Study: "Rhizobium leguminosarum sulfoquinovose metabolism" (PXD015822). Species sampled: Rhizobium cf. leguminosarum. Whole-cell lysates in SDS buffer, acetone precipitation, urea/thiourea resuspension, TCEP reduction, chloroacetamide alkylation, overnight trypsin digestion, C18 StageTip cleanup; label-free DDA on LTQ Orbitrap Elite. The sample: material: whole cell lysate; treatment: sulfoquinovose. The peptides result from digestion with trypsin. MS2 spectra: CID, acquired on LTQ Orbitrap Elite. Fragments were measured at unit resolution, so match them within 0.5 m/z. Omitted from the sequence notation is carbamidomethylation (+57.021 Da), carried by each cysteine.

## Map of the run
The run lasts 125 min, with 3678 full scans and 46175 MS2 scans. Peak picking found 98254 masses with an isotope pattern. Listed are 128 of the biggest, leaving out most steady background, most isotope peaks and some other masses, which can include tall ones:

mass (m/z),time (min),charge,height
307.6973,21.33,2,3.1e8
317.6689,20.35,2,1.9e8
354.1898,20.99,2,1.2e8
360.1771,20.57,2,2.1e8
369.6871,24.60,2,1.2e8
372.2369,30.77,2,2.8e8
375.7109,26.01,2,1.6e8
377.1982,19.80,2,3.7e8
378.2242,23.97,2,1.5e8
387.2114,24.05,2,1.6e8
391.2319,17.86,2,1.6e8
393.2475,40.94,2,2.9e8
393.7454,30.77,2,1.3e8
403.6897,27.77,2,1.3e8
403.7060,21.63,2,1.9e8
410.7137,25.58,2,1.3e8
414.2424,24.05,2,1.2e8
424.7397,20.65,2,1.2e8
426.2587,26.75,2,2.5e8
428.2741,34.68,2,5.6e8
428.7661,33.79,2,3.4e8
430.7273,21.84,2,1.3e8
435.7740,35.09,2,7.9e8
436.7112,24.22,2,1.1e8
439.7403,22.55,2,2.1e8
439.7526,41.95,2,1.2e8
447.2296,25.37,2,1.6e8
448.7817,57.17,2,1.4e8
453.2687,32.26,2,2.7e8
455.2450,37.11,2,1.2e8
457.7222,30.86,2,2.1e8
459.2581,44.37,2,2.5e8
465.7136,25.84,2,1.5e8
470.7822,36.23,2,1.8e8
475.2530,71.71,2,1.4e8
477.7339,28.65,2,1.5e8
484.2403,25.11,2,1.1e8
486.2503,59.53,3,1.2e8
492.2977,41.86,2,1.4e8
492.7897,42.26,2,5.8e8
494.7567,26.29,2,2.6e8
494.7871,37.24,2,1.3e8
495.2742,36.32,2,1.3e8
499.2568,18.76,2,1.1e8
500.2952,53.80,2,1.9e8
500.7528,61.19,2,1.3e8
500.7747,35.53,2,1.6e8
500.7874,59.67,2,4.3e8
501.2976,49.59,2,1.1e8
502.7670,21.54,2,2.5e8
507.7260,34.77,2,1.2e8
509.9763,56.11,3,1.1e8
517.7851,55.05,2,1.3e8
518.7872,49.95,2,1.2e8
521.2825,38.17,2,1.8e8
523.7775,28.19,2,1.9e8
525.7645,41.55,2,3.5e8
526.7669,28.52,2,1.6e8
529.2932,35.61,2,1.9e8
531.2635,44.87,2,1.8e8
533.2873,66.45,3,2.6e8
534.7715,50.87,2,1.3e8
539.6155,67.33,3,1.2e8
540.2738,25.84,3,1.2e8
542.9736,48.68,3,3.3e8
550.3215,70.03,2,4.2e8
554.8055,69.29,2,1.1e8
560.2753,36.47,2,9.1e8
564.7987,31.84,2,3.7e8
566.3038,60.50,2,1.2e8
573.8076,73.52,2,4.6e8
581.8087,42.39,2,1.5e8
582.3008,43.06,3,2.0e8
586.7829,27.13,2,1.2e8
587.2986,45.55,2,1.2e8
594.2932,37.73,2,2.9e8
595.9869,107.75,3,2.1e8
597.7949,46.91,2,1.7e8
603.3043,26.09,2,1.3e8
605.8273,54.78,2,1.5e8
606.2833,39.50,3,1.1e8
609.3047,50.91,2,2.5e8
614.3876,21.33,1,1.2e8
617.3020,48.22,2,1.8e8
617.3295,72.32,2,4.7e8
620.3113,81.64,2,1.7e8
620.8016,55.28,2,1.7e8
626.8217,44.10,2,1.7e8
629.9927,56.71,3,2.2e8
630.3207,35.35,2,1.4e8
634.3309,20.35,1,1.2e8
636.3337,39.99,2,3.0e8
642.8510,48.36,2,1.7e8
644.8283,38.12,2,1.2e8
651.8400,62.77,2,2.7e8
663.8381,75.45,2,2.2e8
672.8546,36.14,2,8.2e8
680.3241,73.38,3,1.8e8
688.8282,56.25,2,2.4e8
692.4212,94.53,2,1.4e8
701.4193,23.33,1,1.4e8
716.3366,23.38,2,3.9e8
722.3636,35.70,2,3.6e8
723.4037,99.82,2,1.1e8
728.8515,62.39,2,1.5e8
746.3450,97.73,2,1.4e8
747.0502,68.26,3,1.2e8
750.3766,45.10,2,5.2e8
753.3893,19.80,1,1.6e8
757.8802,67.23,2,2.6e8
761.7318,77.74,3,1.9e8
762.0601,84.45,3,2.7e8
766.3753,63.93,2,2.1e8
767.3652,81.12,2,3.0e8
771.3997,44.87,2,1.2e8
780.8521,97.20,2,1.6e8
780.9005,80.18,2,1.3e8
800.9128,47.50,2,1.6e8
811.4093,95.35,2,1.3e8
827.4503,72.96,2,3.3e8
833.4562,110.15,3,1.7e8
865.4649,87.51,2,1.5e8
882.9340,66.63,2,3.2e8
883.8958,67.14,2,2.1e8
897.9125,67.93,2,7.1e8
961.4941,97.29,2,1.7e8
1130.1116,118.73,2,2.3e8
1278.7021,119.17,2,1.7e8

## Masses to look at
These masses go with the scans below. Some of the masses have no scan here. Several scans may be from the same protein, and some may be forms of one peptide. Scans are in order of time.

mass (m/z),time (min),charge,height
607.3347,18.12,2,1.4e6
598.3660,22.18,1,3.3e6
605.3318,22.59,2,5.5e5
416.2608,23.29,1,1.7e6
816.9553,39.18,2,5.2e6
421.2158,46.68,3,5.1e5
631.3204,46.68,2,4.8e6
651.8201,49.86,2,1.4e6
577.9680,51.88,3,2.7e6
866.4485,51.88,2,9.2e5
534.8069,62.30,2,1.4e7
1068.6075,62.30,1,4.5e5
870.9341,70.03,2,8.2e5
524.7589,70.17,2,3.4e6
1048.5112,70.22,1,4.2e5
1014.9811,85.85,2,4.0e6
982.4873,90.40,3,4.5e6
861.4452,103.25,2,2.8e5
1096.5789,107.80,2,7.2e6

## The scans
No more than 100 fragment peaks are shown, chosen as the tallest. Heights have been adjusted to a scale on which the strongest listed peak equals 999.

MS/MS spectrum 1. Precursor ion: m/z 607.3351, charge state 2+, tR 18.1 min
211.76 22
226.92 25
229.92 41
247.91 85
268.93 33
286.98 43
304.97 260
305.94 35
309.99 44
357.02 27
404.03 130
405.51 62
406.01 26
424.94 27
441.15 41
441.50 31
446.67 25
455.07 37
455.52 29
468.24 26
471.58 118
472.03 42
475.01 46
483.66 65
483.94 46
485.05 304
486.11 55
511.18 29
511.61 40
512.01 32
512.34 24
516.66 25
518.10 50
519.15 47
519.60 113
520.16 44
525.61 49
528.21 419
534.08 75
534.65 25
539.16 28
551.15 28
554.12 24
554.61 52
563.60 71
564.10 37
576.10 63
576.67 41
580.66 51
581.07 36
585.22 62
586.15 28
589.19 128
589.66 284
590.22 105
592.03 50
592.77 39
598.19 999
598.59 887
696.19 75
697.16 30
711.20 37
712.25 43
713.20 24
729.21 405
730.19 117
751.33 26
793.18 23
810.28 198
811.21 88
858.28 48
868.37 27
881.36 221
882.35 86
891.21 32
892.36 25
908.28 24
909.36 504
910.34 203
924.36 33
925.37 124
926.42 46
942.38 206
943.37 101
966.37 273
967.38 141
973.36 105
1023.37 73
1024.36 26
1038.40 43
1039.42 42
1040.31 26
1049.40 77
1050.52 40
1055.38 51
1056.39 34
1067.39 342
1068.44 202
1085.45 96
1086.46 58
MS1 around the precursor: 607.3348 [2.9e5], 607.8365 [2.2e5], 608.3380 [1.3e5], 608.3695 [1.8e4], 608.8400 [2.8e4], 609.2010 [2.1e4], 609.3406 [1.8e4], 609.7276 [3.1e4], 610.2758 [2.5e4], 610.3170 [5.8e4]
ID: SAIGRPNNVGTK (confident, 99%)
From: NADH-quinone oxidoreductase subunit NuoF (nuoF, A0ACD5F8I1, Rhizobium leguminosarum)
Assignments: 247.91 y2, 304.97 y3, 404.03 y4, 518.10 y5, 729.21 y7, 942.38 y9, 471.58 y9^2, 1055.38 y10, 528.21 y10^2, 485.05 b5, 696.19 b7, 810.28 b8, 909.36 b9, 966.37 b10, 1067.39 b11, 286.98 y3-18, 711.20 y7-18, 712.25 y7-17, 924.36 y9-18, 925.37 y9-17, 1038.40 y10-17, 1049.40 b11-18, 881.36 a9, 598.19 p-18^2, 486.11 b5 13C, 697.16 b7 13C, 713.20 y7-17 13C, 730.19 y7 13C, 811.21 b8 13C, 910.34 b9 13C, 926.42 y9-17 13C, 943.37 y9 13C, 967.38 b10 13C, 1050.52 b11-18 13C, 1056.39 y10 13C, 1068.44 b11 13C

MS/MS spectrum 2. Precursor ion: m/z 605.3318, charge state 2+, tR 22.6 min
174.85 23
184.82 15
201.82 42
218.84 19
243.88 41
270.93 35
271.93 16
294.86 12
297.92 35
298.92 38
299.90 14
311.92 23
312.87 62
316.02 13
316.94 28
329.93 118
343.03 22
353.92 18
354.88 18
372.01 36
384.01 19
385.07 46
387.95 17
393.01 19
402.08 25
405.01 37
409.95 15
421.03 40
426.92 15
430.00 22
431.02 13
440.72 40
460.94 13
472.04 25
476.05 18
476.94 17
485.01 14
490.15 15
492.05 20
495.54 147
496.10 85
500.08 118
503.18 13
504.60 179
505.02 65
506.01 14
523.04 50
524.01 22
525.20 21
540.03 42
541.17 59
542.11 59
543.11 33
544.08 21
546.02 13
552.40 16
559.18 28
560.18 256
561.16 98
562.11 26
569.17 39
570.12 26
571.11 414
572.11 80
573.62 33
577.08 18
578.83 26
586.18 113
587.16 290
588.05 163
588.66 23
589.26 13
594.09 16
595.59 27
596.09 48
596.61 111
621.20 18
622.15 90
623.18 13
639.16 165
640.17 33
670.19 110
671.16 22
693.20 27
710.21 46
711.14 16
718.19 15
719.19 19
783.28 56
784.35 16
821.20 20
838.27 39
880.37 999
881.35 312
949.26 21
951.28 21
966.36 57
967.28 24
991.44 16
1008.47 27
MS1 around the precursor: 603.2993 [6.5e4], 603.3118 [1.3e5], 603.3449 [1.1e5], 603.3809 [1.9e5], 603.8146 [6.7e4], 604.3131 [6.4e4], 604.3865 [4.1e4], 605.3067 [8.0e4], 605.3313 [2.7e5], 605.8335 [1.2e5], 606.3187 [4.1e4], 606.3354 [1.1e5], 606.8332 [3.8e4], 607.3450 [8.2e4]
ID: SNQPLVAQQPK (confident, 99%)
From: NADH-quinone oxidoreductase subunit B (nuoB, B5ZYL3, Rhizobium leguminosarum)
Assignments: 372.01 y3, 500.08 y4, 571.11 y5, 670.19 y6, 783.28 y7, 880.37 y8, 1008.47 y9, 504.60 y9^2, 201.82 b2, 329.93 b3, 540.03 b5, 639.16 b6, 710.21 b7, 838.27 b8, 966.36 b9, 311.92 b3-18, 312.87 b3-17, 523.04 b5-17, 622.15 b6-17, 693.20 b7-17, 821.20 b8-17, 949.26 b9-17, 524.01 b5-17 13C, 572.11 y5 13C, 623.18 b6-17 13C, 640.17 b6 13C, 671.16 y6 13C, 711.14 b7 13C, 784.35 y7 13C, 881.35 y8 13C, 967.28 b9 13C

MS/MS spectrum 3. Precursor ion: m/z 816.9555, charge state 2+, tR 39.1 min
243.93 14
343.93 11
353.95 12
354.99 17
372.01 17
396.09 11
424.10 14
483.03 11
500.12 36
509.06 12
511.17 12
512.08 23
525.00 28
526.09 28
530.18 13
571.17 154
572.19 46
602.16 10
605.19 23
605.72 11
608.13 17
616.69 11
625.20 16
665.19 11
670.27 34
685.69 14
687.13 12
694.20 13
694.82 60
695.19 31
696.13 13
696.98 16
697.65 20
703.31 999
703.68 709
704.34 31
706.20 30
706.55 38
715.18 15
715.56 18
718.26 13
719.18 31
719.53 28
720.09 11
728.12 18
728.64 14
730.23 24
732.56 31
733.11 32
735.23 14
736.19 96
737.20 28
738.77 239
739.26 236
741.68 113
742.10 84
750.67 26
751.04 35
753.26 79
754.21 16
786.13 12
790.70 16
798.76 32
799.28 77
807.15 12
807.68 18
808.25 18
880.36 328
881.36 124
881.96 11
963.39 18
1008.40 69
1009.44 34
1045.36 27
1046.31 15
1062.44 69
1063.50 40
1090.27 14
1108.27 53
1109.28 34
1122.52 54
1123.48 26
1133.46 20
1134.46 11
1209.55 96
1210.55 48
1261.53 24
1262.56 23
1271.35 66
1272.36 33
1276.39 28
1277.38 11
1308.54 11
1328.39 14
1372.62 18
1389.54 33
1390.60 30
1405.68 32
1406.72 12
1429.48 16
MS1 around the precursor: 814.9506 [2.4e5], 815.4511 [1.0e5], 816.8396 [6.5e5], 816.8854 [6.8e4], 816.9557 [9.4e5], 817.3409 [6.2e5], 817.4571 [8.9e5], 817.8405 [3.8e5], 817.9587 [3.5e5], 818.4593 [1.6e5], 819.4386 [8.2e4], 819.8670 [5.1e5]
Against scan 2, the neutral mass is about 423.25 Da heavier. Shared peaks include that scan's y4, y5, y6, y8 and y9. Shifted by that mass: that scan's b3 to 753.26 (b8 here), b6 to 1062.44 (b11 here), b7 to 1133.46 (b12 here), b8 to 1261.53 (b13 here), b9 to 1389.54 (b14 here).
ID: GVAPVSNQPLVAQQPK (confident, 99%)
From: NADH-quinone oxidoreductase subunit B (nuoB, B5ZYL3, Rhizobium leguminosarum)
Assignments: 500.12 y4, 571.17 y5, 670.27 y6, 880.36 y8, 1008.40 y9, 1122.52 y10, 1209.55 y11, 605.19 y11^2, 1405.68 y13, 703.31 y13^2, 738.77 y14^2, 753.26 b8, 1062.44 b11, 1133.46 b12, 1261.53 b13, 1389.54 b14, 736.19 b8-17, 1045.36 b11-17, 572.19 y5 13C, 737.20 b8-17 13C, 754.21 b8 13C, 881.36 y8 13C, 1009.44 y9 13C, 1046.31 b11-17 13C, 1063.50 b11 13C, 1123.48 y10 13C, 1134.46 b12 13C, 1210.55 y11 13C, 1262.56 b13 13C, 1390.60 b14 13C, 1406.72 y13 13C

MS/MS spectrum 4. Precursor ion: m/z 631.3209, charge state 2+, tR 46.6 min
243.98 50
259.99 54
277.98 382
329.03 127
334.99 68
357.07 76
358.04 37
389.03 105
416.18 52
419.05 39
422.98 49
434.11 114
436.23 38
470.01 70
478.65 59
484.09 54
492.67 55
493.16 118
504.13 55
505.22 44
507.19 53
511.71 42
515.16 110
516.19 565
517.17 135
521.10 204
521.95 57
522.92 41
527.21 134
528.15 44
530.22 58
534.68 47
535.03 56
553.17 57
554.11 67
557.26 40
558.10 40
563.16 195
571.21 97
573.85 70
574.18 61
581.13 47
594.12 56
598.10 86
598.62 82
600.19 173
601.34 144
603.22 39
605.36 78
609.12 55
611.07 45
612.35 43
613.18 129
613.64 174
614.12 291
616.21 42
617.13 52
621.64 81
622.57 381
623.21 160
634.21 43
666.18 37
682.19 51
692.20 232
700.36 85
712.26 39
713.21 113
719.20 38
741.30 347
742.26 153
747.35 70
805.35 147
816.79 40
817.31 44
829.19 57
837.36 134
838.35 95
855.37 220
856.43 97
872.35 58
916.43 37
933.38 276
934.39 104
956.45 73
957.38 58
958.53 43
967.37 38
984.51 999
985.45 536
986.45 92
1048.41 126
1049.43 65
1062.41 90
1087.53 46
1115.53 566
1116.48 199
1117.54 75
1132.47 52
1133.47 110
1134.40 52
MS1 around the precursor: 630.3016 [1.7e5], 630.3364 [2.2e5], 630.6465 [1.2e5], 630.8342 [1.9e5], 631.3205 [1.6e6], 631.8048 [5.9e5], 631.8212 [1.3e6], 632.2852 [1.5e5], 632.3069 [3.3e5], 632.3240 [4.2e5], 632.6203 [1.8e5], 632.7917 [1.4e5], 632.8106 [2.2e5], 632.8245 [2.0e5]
ID: GRDWIINEMK (confident, 99%)
From: NADH-quinone oxidoreductase subunit NuoF (nuoF, A0ACD5F8I1, Rhizobium leguminosarum)
Assignments: 277.98 y2, 521.10 y4, 634.21 y5, 747.35 y6, 933.38 y7, 1048.41 y8, 329.03 b3, 515.16 b4, 741.30 b6, 855.37 b7, 984.51 b8, 1115.53 b9, 389.03 y3-18, 504.13 y4-17, 616.21 y5-18, 916.43 y7-17, 837.36 b7-18, 967.37 b8-17, 600.19 a5, 622.57 p-18^2, 521.95 y4 13C, 742.26 b6 13C, 856.43 b7 13C, 934.39 y7 13C, 985.45 b8 13C, 1049.43 y8 13C, 1116.48 b9 13C

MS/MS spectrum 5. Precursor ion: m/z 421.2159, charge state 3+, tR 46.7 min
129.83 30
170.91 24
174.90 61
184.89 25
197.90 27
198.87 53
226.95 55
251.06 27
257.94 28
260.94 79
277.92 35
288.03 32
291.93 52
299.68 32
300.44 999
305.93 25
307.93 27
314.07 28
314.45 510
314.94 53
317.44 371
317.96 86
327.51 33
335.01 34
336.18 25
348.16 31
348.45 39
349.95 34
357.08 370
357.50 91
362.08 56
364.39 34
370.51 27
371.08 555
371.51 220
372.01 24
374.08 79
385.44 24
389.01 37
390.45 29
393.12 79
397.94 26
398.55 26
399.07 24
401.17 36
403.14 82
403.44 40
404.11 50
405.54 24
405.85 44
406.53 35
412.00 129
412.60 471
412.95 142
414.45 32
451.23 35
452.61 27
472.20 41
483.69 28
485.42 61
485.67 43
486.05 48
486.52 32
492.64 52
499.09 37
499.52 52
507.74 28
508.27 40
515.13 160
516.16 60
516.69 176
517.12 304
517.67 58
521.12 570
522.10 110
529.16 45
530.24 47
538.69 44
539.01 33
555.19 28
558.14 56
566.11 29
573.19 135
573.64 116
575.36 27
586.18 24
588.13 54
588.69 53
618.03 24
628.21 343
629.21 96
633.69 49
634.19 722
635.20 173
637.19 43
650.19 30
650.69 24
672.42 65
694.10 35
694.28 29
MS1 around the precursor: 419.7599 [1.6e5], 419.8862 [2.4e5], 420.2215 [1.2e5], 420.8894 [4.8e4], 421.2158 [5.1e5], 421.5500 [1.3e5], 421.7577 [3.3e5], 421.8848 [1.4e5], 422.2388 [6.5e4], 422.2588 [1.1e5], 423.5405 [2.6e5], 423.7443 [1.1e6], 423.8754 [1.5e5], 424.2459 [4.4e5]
The same neutral mass as scan 4, at another charge and at about the same time. Recurring here: that scan's b4, y4 and y5.
ID: GRDWIINEMK (probable, 95%)
From: NADH-quinone oxidoreductase subunit NuoF (nuoF, A0ACD5F8I1, Rhizobium leguminosarum)
Assignments: 521.12 y4, 634.19 y5, 317.44 y5^2, 515.13 b4, 628.21 b5, 314.45 b5^2, 371.08 b6^2, 516.16 b4 13C, 522.10 y4 13C, 629.21 b5 13C, 635.20 y5 13C

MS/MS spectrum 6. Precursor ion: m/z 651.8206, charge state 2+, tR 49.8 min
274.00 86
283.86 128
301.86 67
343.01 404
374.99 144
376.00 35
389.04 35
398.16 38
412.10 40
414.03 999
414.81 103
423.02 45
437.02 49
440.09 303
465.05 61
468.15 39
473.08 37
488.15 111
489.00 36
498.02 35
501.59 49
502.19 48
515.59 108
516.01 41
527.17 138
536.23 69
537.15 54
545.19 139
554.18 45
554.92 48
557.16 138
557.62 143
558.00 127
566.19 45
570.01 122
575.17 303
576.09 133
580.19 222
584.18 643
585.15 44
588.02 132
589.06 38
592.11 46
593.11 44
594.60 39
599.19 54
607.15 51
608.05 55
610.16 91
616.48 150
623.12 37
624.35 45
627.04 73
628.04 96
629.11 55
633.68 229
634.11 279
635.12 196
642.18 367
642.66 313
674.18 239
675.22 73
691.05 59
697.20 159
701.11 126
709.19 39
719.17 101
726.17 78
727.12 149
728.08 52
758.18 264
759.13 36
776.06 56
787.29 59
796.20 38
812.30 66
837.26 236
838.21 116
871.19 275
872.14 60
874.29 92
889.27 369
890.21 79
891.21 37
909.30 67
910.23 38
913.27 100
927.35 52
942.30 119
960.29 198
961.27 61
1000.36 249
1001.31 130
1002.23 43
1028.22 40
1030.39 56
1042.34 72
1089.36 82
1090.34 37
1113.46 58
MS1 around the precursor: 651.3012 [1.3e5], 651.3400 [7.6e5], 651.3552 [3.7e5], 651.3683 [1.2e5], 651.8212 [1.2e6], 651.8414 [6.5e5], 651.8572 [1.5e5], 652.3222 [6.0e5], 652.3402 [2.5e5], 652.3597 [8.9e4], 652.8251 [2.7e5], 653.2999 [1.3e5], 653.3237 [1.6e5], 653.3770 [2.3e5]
ID: EMETDLGIAPAR (confident, 99%)
From: Uracil-DNA glycosylase (ung, A0A7Y2R9N7, Rhizobium laguerreae)
Assignments: 343.01 y3, 414.03 y4, 527.17 y5, 584.18 y6, 697.20 y7, 812.30 y8, 913.27 y9, 1042.34 y10, 719.17 b6, 776.06 b7, 889.27 b8, 960.29 b9, 566.19 y6-18, 473.08 b4-18, 588.02 b5-18, 701.11 b6-18, 758.18 b7-18, 871.19 b8-18, 942.30 b9-18, 642.66 p-18^2, 585.15 y6 13C, 759.13 b7-18 13C, 872.14 b8-18 13C, 890.21 b8 13C, 961.27 b9 13C

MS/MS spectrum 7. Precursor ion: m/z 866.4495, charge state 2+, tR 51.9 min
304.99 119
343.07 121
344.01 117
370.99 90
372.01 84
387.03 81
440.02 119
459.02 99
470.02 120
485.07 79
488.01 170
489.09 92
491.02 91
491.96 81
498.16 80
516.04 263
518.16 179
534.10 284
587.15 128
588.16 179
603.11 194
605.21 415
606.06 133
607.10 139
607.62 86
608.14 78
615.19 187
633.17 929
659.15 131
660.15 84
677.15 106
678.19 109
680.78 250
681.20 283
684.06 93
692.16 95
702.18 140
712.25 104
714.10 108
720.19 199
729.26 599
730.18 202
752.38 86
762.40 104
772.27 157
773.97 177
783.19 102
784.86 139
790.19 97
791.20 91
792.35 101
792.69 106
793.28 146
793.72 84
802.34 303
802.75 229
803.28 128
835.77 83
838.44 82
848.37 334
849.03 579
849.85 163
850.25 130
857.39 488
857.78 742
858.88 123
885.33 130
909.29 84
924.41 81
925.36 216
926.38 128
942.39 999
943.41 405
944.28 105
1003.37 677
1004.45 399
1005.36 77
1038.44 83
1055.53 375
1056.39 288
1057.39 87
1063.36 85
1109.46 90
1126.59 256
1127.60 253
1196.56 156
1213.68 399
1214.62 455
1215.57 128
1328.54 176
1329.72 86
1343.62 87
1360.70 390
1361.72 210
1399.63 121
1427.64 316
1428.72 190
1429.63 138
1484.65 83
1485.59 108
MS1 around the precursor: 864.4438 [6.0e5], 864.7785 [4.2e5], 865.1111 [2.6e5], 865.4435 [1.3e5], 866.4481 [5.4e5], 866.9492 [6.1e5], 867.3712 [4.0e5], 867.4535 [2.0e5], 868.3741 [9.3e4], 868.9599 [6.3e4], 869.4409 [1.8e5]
Compared with scan 1, the neutral mass is about 518.23 Da heavier. The peaks in common include scan 1's y3, y5, y7, y9 and y10. Shifted by that mass: that scan's b5 to 1003.37 (b10 here), b7 to 1214.62 (b12 here), b8 to 1328.54 (b13 here), b9 to 1427.64 (b14 here), b10 to 1484.65 (b15 here).
ID: GAGWFSAIGRPNNVGTK (confident, 99%)
From: NADH-quinone oxidoreductase subunit NuoF (nuoF, A0ACD5F8I1, Rhizobium leguminosarum)
Assignments: 304.99 y3, 518.16 y5, 729.26 y7, 885.33 y8, 942.39 y9, 1055.53 y10, 1126.59 y11, 1213.68 y12, 1360.70 y13, 680.78 y13^2, 773.97 y14^2, 802.34 y15^2, 677.15 b7, 790.19 b8, 1003.37 b10, 1214.62 b12, 1328.54 b13, 1427.64 b14, 1484.65 b15, 588.16 b6-18, 659.15 b7-18, 772.27 b8-18, 1196.56 b12-18 or y12-17, 857.78 p-18^2, 730.18 y7 13C, 943.41 y9 13C, 1004.45 b10 13C, 1056.39 y10 13C, 1215.57 b12 13C, 1329.72 b13 13C, 1361.72 y13 13C, 1428.72 b14 13C

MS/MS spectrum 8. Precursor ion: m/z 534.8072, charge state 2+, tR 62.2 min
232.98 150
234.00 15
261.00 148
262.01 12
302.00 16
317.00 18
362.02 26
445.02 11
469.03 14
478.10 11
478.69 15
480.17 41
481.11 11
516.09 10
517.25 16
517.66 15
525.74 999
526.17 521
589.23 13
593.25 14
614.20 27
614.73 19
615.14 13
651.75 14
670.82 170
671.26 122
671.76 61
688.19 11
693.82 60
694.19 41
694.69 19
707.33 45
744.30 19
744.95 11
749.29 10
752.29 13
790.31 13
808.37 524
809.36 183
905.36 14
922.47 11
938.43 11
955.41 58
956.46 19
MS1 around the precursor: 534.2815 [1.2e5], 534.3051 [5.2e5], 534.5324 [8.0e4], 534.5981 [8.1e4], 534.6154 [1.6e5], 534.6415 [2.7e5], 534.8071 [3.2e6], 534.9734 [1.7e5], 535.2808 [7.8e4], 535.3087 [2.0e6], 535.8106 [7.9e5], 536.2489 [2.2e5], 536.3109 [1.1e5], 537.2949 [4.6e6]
ID: IFTNIYGLK (confident, 99%)
From: NADH-quinone oxidoreductase subunit NuoF (nuoF, A0ACD5F8I1, Rhizobium leguminosarum)
Assignments: 480.17 y4, 707.33 y6, 808.37 y7, 955.41 y8, 261.00 b2, 362.02 b3, 809.36 b7, 232.98 a2, 525.74 p-18^2, 481.11 y4 13C, 956.46 y8 13C

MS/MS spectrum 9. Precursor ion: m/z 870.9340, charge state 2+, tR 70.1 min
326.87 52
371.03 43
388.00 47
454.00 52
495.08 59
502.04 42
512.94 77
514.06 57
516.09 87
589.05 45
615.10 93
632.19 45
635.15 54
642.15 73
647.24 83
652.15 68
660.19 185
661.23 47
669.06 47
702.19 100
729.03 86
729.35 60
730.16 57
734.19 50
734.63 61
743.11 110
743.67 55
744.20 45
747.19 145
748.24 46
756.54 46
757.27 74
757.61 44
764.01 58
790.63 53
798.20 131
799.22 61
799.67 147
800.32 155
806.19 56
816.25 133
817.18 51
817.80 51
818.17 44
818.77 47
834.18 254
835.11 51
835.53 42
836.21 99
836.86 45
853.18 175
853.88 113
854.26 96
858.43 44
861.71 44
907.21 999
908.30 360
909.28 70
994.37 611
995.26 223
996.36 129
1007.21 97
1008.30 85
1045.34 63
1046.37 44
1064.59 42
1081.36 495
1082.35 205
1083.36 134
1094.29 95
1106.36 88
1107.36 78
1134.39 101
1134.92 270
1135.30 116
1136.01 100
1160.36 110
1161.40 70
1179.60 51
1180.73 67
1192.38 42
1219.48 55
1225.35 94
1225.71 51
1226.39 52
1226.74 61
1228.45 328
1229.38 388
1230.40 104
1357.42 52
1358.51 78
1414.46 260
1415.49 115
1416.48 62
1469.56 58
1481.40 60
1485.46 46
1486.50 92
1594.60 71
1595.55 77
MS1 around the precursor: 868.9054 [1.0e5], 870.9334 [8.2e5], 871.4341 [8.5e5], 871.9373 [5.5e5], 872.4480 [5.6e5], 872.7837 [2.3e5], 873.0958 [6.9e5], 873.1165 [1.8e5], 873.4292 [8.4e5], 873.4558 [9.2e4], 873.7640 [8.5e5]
ID: AALAGEFSSPYMQQLK (confident, 99%)
From: Uracil-DNA glycosylase (ung, A0A7Y2R9N7, Rhizobium laguerreae)
Assignments: 388.00 y3, 516.09 y4, 647.24 y5, 907.21 y7, 994.37 y8, 1081.36 y9, 1228.45 y10, 615.10 y10^2, 1357.42 y11, 1414.46 y12, 1485.46 y13, 743.11 y13^2, 799.67 y14^2, 660.19 b7, 747.19 b8, 834.18 b9, 1094.29 b11, 1225.35 b12, 1481.40 b14, 1594.60 b15, 371.03 y3-17, 495.08 b6-18, 642.15 b7-18, 816.25 b9-18, 632.19 a7, 661.23 b7 13C, 748.24 b8 13C, 817.18 b9-18 13C, 835.11 b9 13C, 908.30 y7 13C, 995.26 y8 13C, 1082.35 y9 13C, 1415.49 y12 13C, 1595.55 b15 13C

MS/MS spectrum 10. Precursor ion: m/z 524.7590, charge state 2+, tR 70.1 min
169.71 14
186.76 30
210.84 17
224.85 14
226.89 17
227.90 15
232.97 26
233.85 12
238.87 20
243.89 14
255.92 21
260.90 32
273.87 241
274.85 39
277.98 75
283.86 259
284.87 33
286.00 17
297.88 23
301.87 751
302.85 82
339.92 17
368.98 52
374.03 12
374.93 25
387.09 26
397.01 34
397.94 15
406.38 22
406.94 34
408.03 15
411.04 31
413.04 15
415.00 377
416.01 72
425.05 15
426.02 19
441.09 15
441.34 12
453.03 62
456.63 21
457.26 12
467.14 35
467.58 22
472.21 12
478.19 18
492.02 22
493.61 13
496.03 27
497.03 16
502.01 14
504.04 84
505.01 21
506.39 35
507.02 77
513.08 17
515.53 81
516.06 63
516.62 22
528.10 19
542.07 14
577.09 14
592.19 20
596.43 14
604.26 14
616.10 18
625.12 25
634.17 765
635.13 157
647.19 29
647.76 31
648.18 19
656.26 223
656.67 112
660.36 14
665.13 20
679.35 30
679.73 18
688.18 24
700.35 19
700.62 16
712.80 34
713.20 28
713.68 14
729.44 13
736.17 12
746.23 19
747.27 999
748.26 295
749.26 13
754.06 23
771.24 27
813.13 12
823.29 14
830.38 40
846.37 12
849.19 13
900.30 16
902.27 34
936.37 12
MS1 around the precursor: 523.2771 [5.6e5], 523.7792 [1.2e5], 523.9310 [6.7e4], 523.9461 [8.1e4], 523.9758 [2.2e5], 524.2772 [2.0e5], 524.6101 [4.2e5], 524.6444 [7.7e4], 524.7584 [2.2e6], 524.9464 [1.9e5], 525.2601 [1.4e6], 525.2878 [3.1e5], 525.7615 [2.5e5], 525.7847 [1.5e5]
Against scan 5, this peptide measures about 213.12 Da lighter. Shared peaks include scan 5's y5. Shifted by that mass: scan 5's b4 to 301.87 (b2 here), b5 to 415.00 (b3 here).
ID: DWIINEMK (confident, 99%)
From: NADH-quinone oxidoreductase subunit NuoF (nuoF, A0ACD5F8I1, Rhizobium leguminosarum)
Assignments: 277.98 y2, 406.94 y3, 634.17 y5, 747.27 y6, 467.14 y7^2, 301.87 b2, 415.00 b3, 771.24 b6, 902.27 b7, 504.04 y4-17, 283.86 b2-18, 397.01 b3-18, 625.12 b5-17, 273.87 a2, 387.09 a3, 515.53 p-18^2, 416.01 b3 13C, 505.01 y4-17 13C, 635.13 y5 13C, 748.26 y6 13C

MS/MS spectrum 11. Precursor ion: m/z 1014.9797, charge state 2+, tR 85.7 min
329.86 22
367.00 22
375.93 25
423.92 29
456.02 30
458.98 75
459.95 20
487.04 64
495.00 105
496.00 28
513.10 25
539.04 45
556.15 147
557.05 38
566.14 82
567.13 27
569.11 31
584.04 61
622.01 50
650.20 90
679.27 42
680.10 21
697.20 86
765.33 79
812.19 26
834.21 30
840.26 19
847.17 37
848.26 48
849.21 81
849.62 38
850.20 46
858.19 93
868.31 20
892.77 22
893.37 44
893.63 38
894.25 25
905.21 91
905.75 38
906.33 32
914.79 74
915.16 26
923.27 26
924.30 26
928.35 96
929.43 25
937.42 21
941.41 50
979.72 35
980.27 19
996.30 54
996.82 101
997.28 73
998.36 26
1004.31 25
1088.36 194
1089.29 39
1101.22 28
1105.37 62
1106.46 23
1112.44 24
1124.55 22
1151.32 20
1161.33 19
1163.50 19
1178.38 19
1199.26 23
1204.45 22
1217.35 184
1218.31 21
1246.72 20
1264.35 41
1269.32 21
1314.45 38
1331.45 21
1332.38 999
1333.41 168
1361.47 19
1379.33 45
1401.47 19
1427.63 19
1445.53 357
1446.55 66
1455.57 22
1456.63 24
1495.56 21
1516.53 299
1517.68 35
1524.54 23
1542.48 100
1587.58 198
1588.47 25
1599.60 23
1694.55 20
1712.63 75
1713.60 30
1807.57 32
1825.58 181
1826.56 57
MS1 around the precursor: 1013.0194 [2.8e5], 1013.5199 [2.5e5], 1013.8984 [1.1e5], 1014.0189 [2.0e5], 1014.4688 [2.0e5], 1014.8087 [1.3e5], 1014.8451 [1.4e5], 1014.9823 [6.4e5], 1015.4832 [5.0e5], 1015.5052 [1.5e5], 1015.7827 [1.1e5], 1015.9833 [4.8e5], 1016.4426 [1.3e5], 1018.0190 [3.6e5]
ID: EALQAAIDECYDYGLLGK (confident, 99%)
From: NADH-quinone oxidoreductase subunit NuoF (nuoF, A0ACD5F8I1, Rhizobium leguminosarum)
Assignments: 487.04 y5, 650.20 y6, 765.33 y7, 928.35 y8, 1088.36 y9, 1217.35 y10, 1332.38 y11, 1445.53 y12, 1516.53 y13, 1587.58 y14, 858.19 y15^2, 914.79 y16^2, 513.10 b5, 584.04 b6, 697.20 b7, 812.19 b8, 1101.22 b10, 1264.35 b11, 1379.33 b12, 1542.48 b13, 1599.60 b14, 1712.63 b15, 1825.58 b16, 1314.45 y11-18, 849.21 y15-18^2, 495.00 b5-18, 566.14 b6-18, 679.27 b7-18, 923.27 b9-18, 924.30 b9-17, 1361.47 b12-18, 1524.54 b13-18, 1694.55 b15-18, 1807.57 b16-18, 556.15 a6, 680.10 b7-18 13C, 929.43 y8 13C, 1089.29 y9 13C, 1218.31 y10 13C, 1333.41 y11 13C, 1446.55 y12 13C, 1517.68 y13 13C, 1588.47 y14 13C, 1713.60 b15 13C, 1826.56 b16 13C

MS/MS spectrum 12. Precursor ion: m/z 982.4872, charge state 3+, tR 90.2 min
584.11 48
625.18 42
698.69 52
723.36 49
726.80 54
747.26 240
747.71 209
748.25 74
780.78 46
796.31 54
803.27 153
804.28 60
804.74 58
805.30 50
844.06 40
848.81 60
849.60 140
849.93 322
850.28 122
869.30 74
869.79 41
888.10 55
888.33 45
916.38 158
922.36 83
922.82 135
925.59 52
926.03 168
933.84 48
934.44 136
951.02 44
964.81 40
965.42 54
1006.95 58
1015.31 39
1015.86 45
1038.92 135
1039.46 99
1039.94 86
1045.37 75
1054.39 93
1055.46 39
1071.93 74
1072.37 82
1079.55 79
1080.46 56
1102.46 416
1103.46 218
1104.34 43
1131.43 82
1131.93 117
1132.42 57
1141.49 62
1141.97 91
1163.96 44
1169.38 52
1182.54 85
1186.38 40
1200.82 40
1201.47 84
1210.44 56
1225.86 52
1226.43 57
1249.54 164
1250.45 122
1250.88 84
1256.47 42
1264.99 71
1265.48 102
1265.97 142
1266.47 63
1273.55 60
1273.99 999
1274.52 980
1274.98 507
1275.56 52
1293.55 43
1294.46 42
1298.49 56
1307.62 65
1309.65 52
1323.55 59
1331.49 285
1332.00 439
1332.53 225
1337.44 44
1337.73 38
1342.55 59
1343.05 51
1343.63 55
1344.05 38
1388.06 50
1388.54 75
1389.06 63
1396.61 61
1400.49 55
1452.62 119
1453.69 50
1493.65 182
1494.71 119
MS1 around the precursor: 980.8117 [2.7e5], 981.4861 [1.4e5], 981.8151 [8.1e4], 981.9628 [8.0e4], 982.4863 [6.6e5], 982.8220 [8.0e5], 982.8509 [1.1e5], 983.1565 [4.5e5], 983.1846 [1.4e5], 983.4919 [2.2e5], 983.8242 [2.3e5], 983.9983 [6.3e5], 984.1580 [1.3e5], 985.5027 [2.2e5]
ID: GIIDPSTGKPIGSNDPFFGEINNELADK (confident, 99%)
From: a variant or close relative of NADH-quinone oxidoreductase subunit B (nuoB, B5ZYL3, Rhizobium leguminosarum)
Assignments: 803.27 y7, 916.38 y8, 1045.37 y9, 1102.46 y10, 1249.54 y11, 1396.61 y12, 1493.65 y13, 747.26 y13^2, 933.84 y17^2, 1038.92 y19^2, 1131.93 y21^2, 1182.54 y22^2, 1273.99 y24^2, 849.93 y24^3, 1332.00 y25^2, 1388.06 y26^2, 926.03 y26^3, 1079.55 b11, 1337.73 b14, 1452.62 b15, 726.80 b15^2, 848.81 b17^2, 922.82 b18^2, 951.02 b19^2, 1072.37 b21^2, 1250.88 b24^2, 1342.55 b26^2, 804.28 y7 13C, 1080.46 b11 13C, 1103.46 y10 13C, 1453.69 b15 13C, 1494.71 y13 13C

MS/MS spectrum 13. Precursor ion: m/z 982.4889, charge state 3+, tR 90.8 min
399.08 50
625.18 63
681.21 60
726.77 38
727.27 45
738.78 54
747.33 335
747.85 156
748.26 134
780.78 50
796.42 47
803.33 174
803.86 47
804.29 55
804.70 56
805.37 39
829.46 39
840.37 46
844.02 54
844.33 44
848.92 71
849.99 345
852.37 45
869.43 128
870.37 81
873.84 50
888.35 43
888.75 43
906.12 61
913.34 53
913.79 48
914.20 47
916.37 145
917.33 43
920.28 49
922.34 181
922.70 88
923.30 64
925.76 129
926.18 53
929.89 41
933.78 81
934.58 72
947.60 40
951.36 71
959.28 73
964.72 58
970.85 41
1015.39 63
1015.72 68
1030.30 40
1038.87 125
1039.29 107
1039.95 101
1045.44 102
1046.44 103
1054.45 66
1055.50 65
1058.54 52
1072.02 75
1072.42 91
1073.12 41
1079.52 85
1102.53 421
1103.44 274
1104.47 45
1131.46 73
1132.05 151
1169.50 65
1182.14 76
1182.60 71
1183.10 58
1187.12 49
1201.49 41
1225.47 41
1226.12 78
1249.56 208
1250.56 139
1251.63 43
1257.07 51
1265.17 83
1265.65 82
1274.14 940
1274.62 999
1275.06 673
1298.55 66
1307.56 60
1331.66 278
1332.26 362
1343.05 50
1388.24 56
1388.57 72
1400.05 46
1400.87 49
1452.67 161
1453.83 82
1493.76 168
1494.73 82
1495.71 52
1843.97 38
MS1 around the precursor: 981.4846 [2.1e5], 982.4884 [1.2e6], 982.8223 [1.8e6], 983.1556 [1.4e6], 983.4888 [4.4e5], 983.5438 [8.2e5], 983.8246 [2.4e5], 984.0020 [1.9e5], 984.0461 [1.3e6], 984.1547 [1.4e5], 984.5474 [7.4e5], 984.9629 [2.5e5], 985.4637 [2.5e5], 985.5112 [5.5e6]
The same precursor as scan 12. The peaks in common include scan 12's y19^2, y21^2, y22^2, y24^2, y24^3, y25^2, y26^2 and y26^3.
ID: GIIDPSTGKPIGSNDPFFGEINNELADK (confident, 99%)
From: a variant or close relative of NADH-quinone oxidoreductase subunit B (nuoB, B5ZYL3, Rhizobium leguminosarum)
Assignments: 803.33 y7, 916.37 y8, 1045.44 y9, 1102.53 y10, 1249.56 y11, 1493.76 y13, 747.33 y13^2, 933.78 y17^2, 1038.87 y19^2, 1132.05 y21^2, 1182.14 y22^2, 1225.47 y23^2, 1274.14 y24^2, 849.99 y24^3, 1331.66 y25^2, 1388.24 y26^2, 925.76 y26^3, 399.08 b4, 869.43 b9, 1079.52 b11, 1452.67 b15, 726.77 b15^2, 848.92 b17^2, 1843.97 b18, 922.34 b18^2, 1015.39 b20^2, 1072.42 b21^2, 1400.05 b27^2, 1265.17 y24-18^2, 852.37 b9-17, 870.37 b9 13C, 917.33 y8 13C, 1103.44 y10 13C, 1453.83 b15 13C, 1494.73 y13 13C

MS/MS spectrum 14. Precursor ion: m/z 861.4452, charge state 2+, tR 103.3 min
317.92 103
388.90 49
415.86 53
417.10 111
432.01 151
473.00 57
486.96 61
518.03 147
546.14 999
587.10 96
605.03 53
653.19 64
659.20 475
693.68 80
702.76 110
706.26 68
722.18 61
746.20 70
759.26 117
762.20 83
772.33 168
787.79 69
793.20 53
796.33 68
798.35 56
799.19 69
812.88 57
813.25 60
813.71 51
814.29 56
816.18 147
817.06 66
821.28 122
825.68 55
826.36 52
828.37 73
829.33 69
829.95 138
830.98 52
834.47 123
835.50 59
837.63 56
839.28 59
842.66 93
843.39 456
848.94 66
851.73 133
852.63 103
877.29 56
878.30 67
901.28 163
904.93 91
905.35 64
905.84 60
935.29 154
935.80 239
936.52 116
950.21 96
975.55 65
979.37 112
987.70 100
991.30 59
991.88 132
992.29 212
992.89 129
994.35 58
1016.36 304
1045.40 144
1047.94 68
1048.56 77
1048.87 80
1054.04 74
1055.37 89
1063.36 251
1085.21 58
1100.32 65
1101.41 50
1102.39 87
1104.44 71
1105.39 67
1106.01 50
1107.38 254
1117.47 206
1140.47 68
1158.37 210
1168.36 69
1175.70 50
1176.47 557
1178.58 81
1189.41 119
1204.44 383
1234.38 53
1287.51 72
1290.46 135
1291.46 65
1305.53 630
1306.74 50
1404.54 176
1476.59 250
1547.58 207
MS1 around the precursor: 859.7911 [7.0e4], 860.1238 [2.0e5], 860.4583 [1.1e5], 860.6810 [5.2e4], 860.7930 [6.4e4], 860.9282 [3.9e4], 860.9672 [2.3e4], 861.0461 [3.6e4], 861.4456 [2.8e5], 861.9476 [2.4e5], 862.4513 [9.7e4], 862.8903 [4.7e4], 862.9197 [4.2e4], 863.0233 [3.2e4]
ID: GFLVTSTDELINWAR (confident, 99%)
From: NADH-quinone oxidoreductase subunit B (nuoB, B5ZYL3, Rhizobium leguminosarum)
Assignments: 432.01 y3, 546.14 y4, 659.20 y5, 772.33 y6, 901.28 y7, 1016.36 y8, 1117.47 y9, 1204.44 y10, 1305.53 y11, 653.19 y11^2, 1404.54 y12, 702.76 y12^2, 759.26 y13^2, 317.92 b3, 417.10 b4, 518.03 b5, 605.03 b6, 706.26 b7, 821.28 b8, 950.21 b9, 1063.36 b10, 1176.47 b11, 1290.46 b12, 1476.59 b13, 1547.58 b14, 1100.32 y9-17, 1287.51 y11-18, 587.10 b6-18, 1045.40 b10-18, 1158.37 b11-18, 1101.41 y9-17 13C, 1291.46 b12 13C

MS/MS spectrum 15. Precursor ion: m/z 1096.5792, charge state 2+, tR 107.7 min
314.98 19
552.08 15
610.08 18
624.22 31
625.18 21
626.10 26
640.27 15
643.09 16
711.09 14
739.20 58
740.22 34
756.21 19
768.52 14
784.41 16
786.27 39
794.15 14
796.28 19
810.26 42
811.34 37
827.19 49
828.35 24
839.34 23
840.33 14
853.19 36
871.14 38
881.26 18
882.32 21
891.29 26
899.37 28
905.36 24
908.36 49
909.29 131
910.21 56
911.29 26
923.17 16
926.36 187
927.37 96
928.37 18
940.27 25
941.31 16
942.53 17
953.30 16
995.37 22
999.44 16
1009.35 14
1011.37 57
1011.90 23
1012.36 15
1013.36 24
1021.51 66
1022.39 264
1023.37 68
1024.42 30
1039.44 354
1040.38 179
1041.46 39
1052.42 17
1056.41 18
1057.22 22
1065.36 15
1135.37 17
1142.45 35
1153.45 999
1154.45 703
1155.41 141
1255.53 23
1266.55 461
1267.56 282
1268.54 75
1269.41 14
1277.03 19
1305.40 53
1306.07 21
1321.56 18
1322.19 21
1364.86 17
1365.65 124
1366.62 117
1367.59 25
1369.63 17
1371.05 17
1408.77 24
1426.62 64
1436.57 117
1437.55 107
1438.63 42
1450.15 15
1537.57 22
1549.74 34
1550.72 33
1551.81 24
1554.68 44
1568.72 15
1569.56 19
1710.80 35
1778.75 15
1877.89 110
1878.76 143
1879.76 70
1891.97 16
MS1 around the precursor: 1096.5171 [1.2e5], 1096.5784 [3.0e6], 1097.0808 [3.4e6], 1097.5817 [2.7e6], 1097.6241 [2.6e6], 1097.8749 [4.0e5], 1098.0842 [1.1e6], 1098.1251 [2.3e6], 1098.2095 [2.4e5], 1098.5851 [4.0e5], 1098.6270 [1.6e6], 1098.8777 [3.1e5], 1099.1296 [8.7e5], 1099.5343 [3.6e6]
ID: GGWDNLLAVIPGGASCPIVPAK (confident, 99%)
From: NADH-quinone oxidoreductase subunit NuoF (nuoF, A0ACD5F8I1, Rhizobium leguminosarum)
Assignments: 624.22 y6, 999.44 y10, 1153.45 y12, 1266.55 y13, 1365.65 y14, 1436.57 y15, 1549.74 y16, 827.19 b8, 926.36 b9, 1039.44 b10, 1321.56 b14, 1778.75 b18, 1877.89 b19, 626.10 b6-17, 739.20 b7-17, 810.26 b8-17, 908.36 b9-18, 909.29 b9-17, 1021.51 b10-18, 1022.39 b10-17, 1011.37 a10, 740.22 b7-17 13C, 828.35 b8 13C, 910.21 b9-17 13C, 927.37 b9 13C, 1023.37 b10-17 13C, 1040.38 b10 13C, 1154.45 y12 13C, 1267.56 y13 13C, 1366.62 y14 13C, 1437.55 y15 13C, 1878.76 b19 13C

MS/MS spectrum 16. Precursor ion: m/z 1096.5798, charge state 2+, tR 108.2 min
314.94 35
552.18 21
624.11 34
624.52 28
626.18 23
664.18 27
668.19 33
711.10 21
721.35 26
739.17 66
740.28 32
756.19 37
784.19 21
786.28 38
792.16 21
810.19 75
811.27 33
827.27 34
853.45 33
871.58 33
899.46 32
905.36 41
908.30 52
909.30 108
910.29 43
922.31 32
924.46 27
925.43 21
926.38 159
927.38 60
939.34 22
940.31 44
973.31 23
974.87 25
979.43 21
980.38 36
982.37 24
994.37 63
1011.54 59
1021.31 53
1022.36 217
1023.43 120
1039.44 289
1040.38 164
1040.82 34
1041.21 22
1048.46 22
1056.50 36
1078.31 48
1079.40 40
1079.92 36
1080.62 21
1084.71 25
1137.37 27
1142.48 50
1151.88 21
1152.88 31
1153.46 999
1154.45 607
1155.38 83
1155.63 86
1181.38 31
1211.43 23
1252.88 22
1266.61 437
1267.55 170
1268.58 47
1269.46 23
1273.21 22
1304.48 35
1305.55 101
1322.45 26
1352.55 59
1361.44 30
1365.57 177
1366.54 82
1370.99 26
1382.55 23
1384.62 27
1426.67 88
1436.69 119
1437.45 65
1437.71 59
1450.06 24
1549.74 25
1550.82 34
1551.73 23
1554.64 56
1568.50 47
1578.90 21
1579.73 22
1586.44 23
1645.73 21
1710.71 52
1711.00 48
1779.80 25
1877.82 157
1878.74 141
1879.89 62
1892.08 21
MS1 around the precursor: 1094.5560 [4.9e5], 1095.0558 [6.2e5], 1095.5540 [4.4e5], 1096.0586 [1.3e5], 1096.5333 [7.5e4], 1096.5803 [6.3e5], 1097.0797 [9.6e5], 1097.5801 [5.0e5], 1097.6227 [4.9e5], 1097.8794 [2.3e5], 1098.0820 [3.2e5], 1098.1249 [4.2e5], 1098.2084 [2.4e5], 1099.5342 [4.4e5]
The same precursor as scan 15. Shared peaks include scan 15's b9, b10, b19, y12, y13, y14, y15 and y16.
ID: GGWDNLLAVIPGGASCPIVPAK (confident, 99%)
From: NADH-quinone oxidoreductase subunit NuoF (nuoF, A0ACD5F8I1, Rhizobium leguminosarum)
Assignments: 784.19 y7, 1056.50 y11, 1153.46 y12, 1266.61 y13, 1365.57 y14, 1436.69 y15, 1549.74 y16, 1892.08 y19, 756.19 b7, 827.27 b8, 926.38 b9, 1039.44 b10, 1877.82 b19, 853.45 y8-18, 924.46 y9-18, 982.37 y10-17, 626.18 b6-17, 739.17 b7-17, 810.19 b8-17, 908.30 b9-18, 909.30 b9-17, 1022.36 b10-17, 1304.48 b14-17, 1011.54 a10, 740.28 b7-17 13C, 811.27 b8-17 13C, 910.29 b9-17 13C, 927.38 b9 13C, 1023.43 b10-17 13C, 1040.38 b10 13C, 1154.45 y12 13C, 1267.55 y13 13C, 1366.54 y14 13C, 1878.74 b19 13C

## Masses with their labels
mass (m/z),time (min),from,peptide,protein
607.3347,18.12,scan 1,SAIGRPNNVGTK,nuoF
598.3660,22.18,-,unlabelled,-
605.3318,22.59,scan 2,SNQPLVAQQPK,nuoB
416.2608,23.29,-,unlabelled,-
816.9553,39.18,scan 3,GVAPVSNQPLVAQQPK,nuoB
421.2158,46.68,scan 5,GRDWIINEMK,nuoF
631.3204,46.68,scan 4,GRDWIINEMK,nuoF
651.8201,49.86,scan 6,EMETDLGIAPAR,ung
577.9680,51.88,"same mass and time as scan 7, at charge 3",GAGWFSAIGRPNNVGTK,nuoF
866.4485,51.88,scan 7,GAGWFSAIGRPNNVGTK,nuoF
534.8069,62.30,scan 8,IFTNIYGLK,nuoF
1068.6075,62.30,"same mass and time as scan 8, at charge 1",IFTNIYGLK,nuoF
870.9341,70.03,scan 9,AALAGEFSSPYMQQLK,ung
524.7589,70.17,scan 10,DWIINEMK,nuoF
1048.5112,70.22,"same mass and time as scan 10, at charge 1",DWIINEMK,nuoF
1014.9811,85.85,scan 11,EALQAAIDECYDYGLLGK,nuoF
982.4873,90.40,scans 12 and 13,GIIDPSTGKPIGSNDPFFGEINNELADK,a variant or close relative of nuoB
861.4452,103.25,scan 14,GFLVTSTDELINWAR,nuoB
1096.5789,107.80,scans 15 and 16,GGWDNLLAVIPGGASCPIVPAK,nuoF

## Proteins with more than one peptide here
- Scans 1, 4, 5, 7, 8, 10, 11, 15 and 16: 7 peptides of NADH-quinone oxidoreductase subunit NuoF (nuoF, A0ACD5F8I1, Rhizobium leguminosarum). These scans cover residues 8-16, 39-48, 134-151, 224-240 and 275-296 of its 434 residues.
- Scans 2, 3, 12, 13 and 14: 4 peptides of NADH-quinone oxidoreductase subunit B (nuoB, B5ZYL3, Rhizobium leguminosarum) or of its close relatives.
- Scans 6 and 9: 2 peptides of Uracil-DNA glycosylase (ung, A0A7Y2R9N7, Rhizobium laguerreae). These scans cover residues 14-29 and 100-111 of its 233 residues.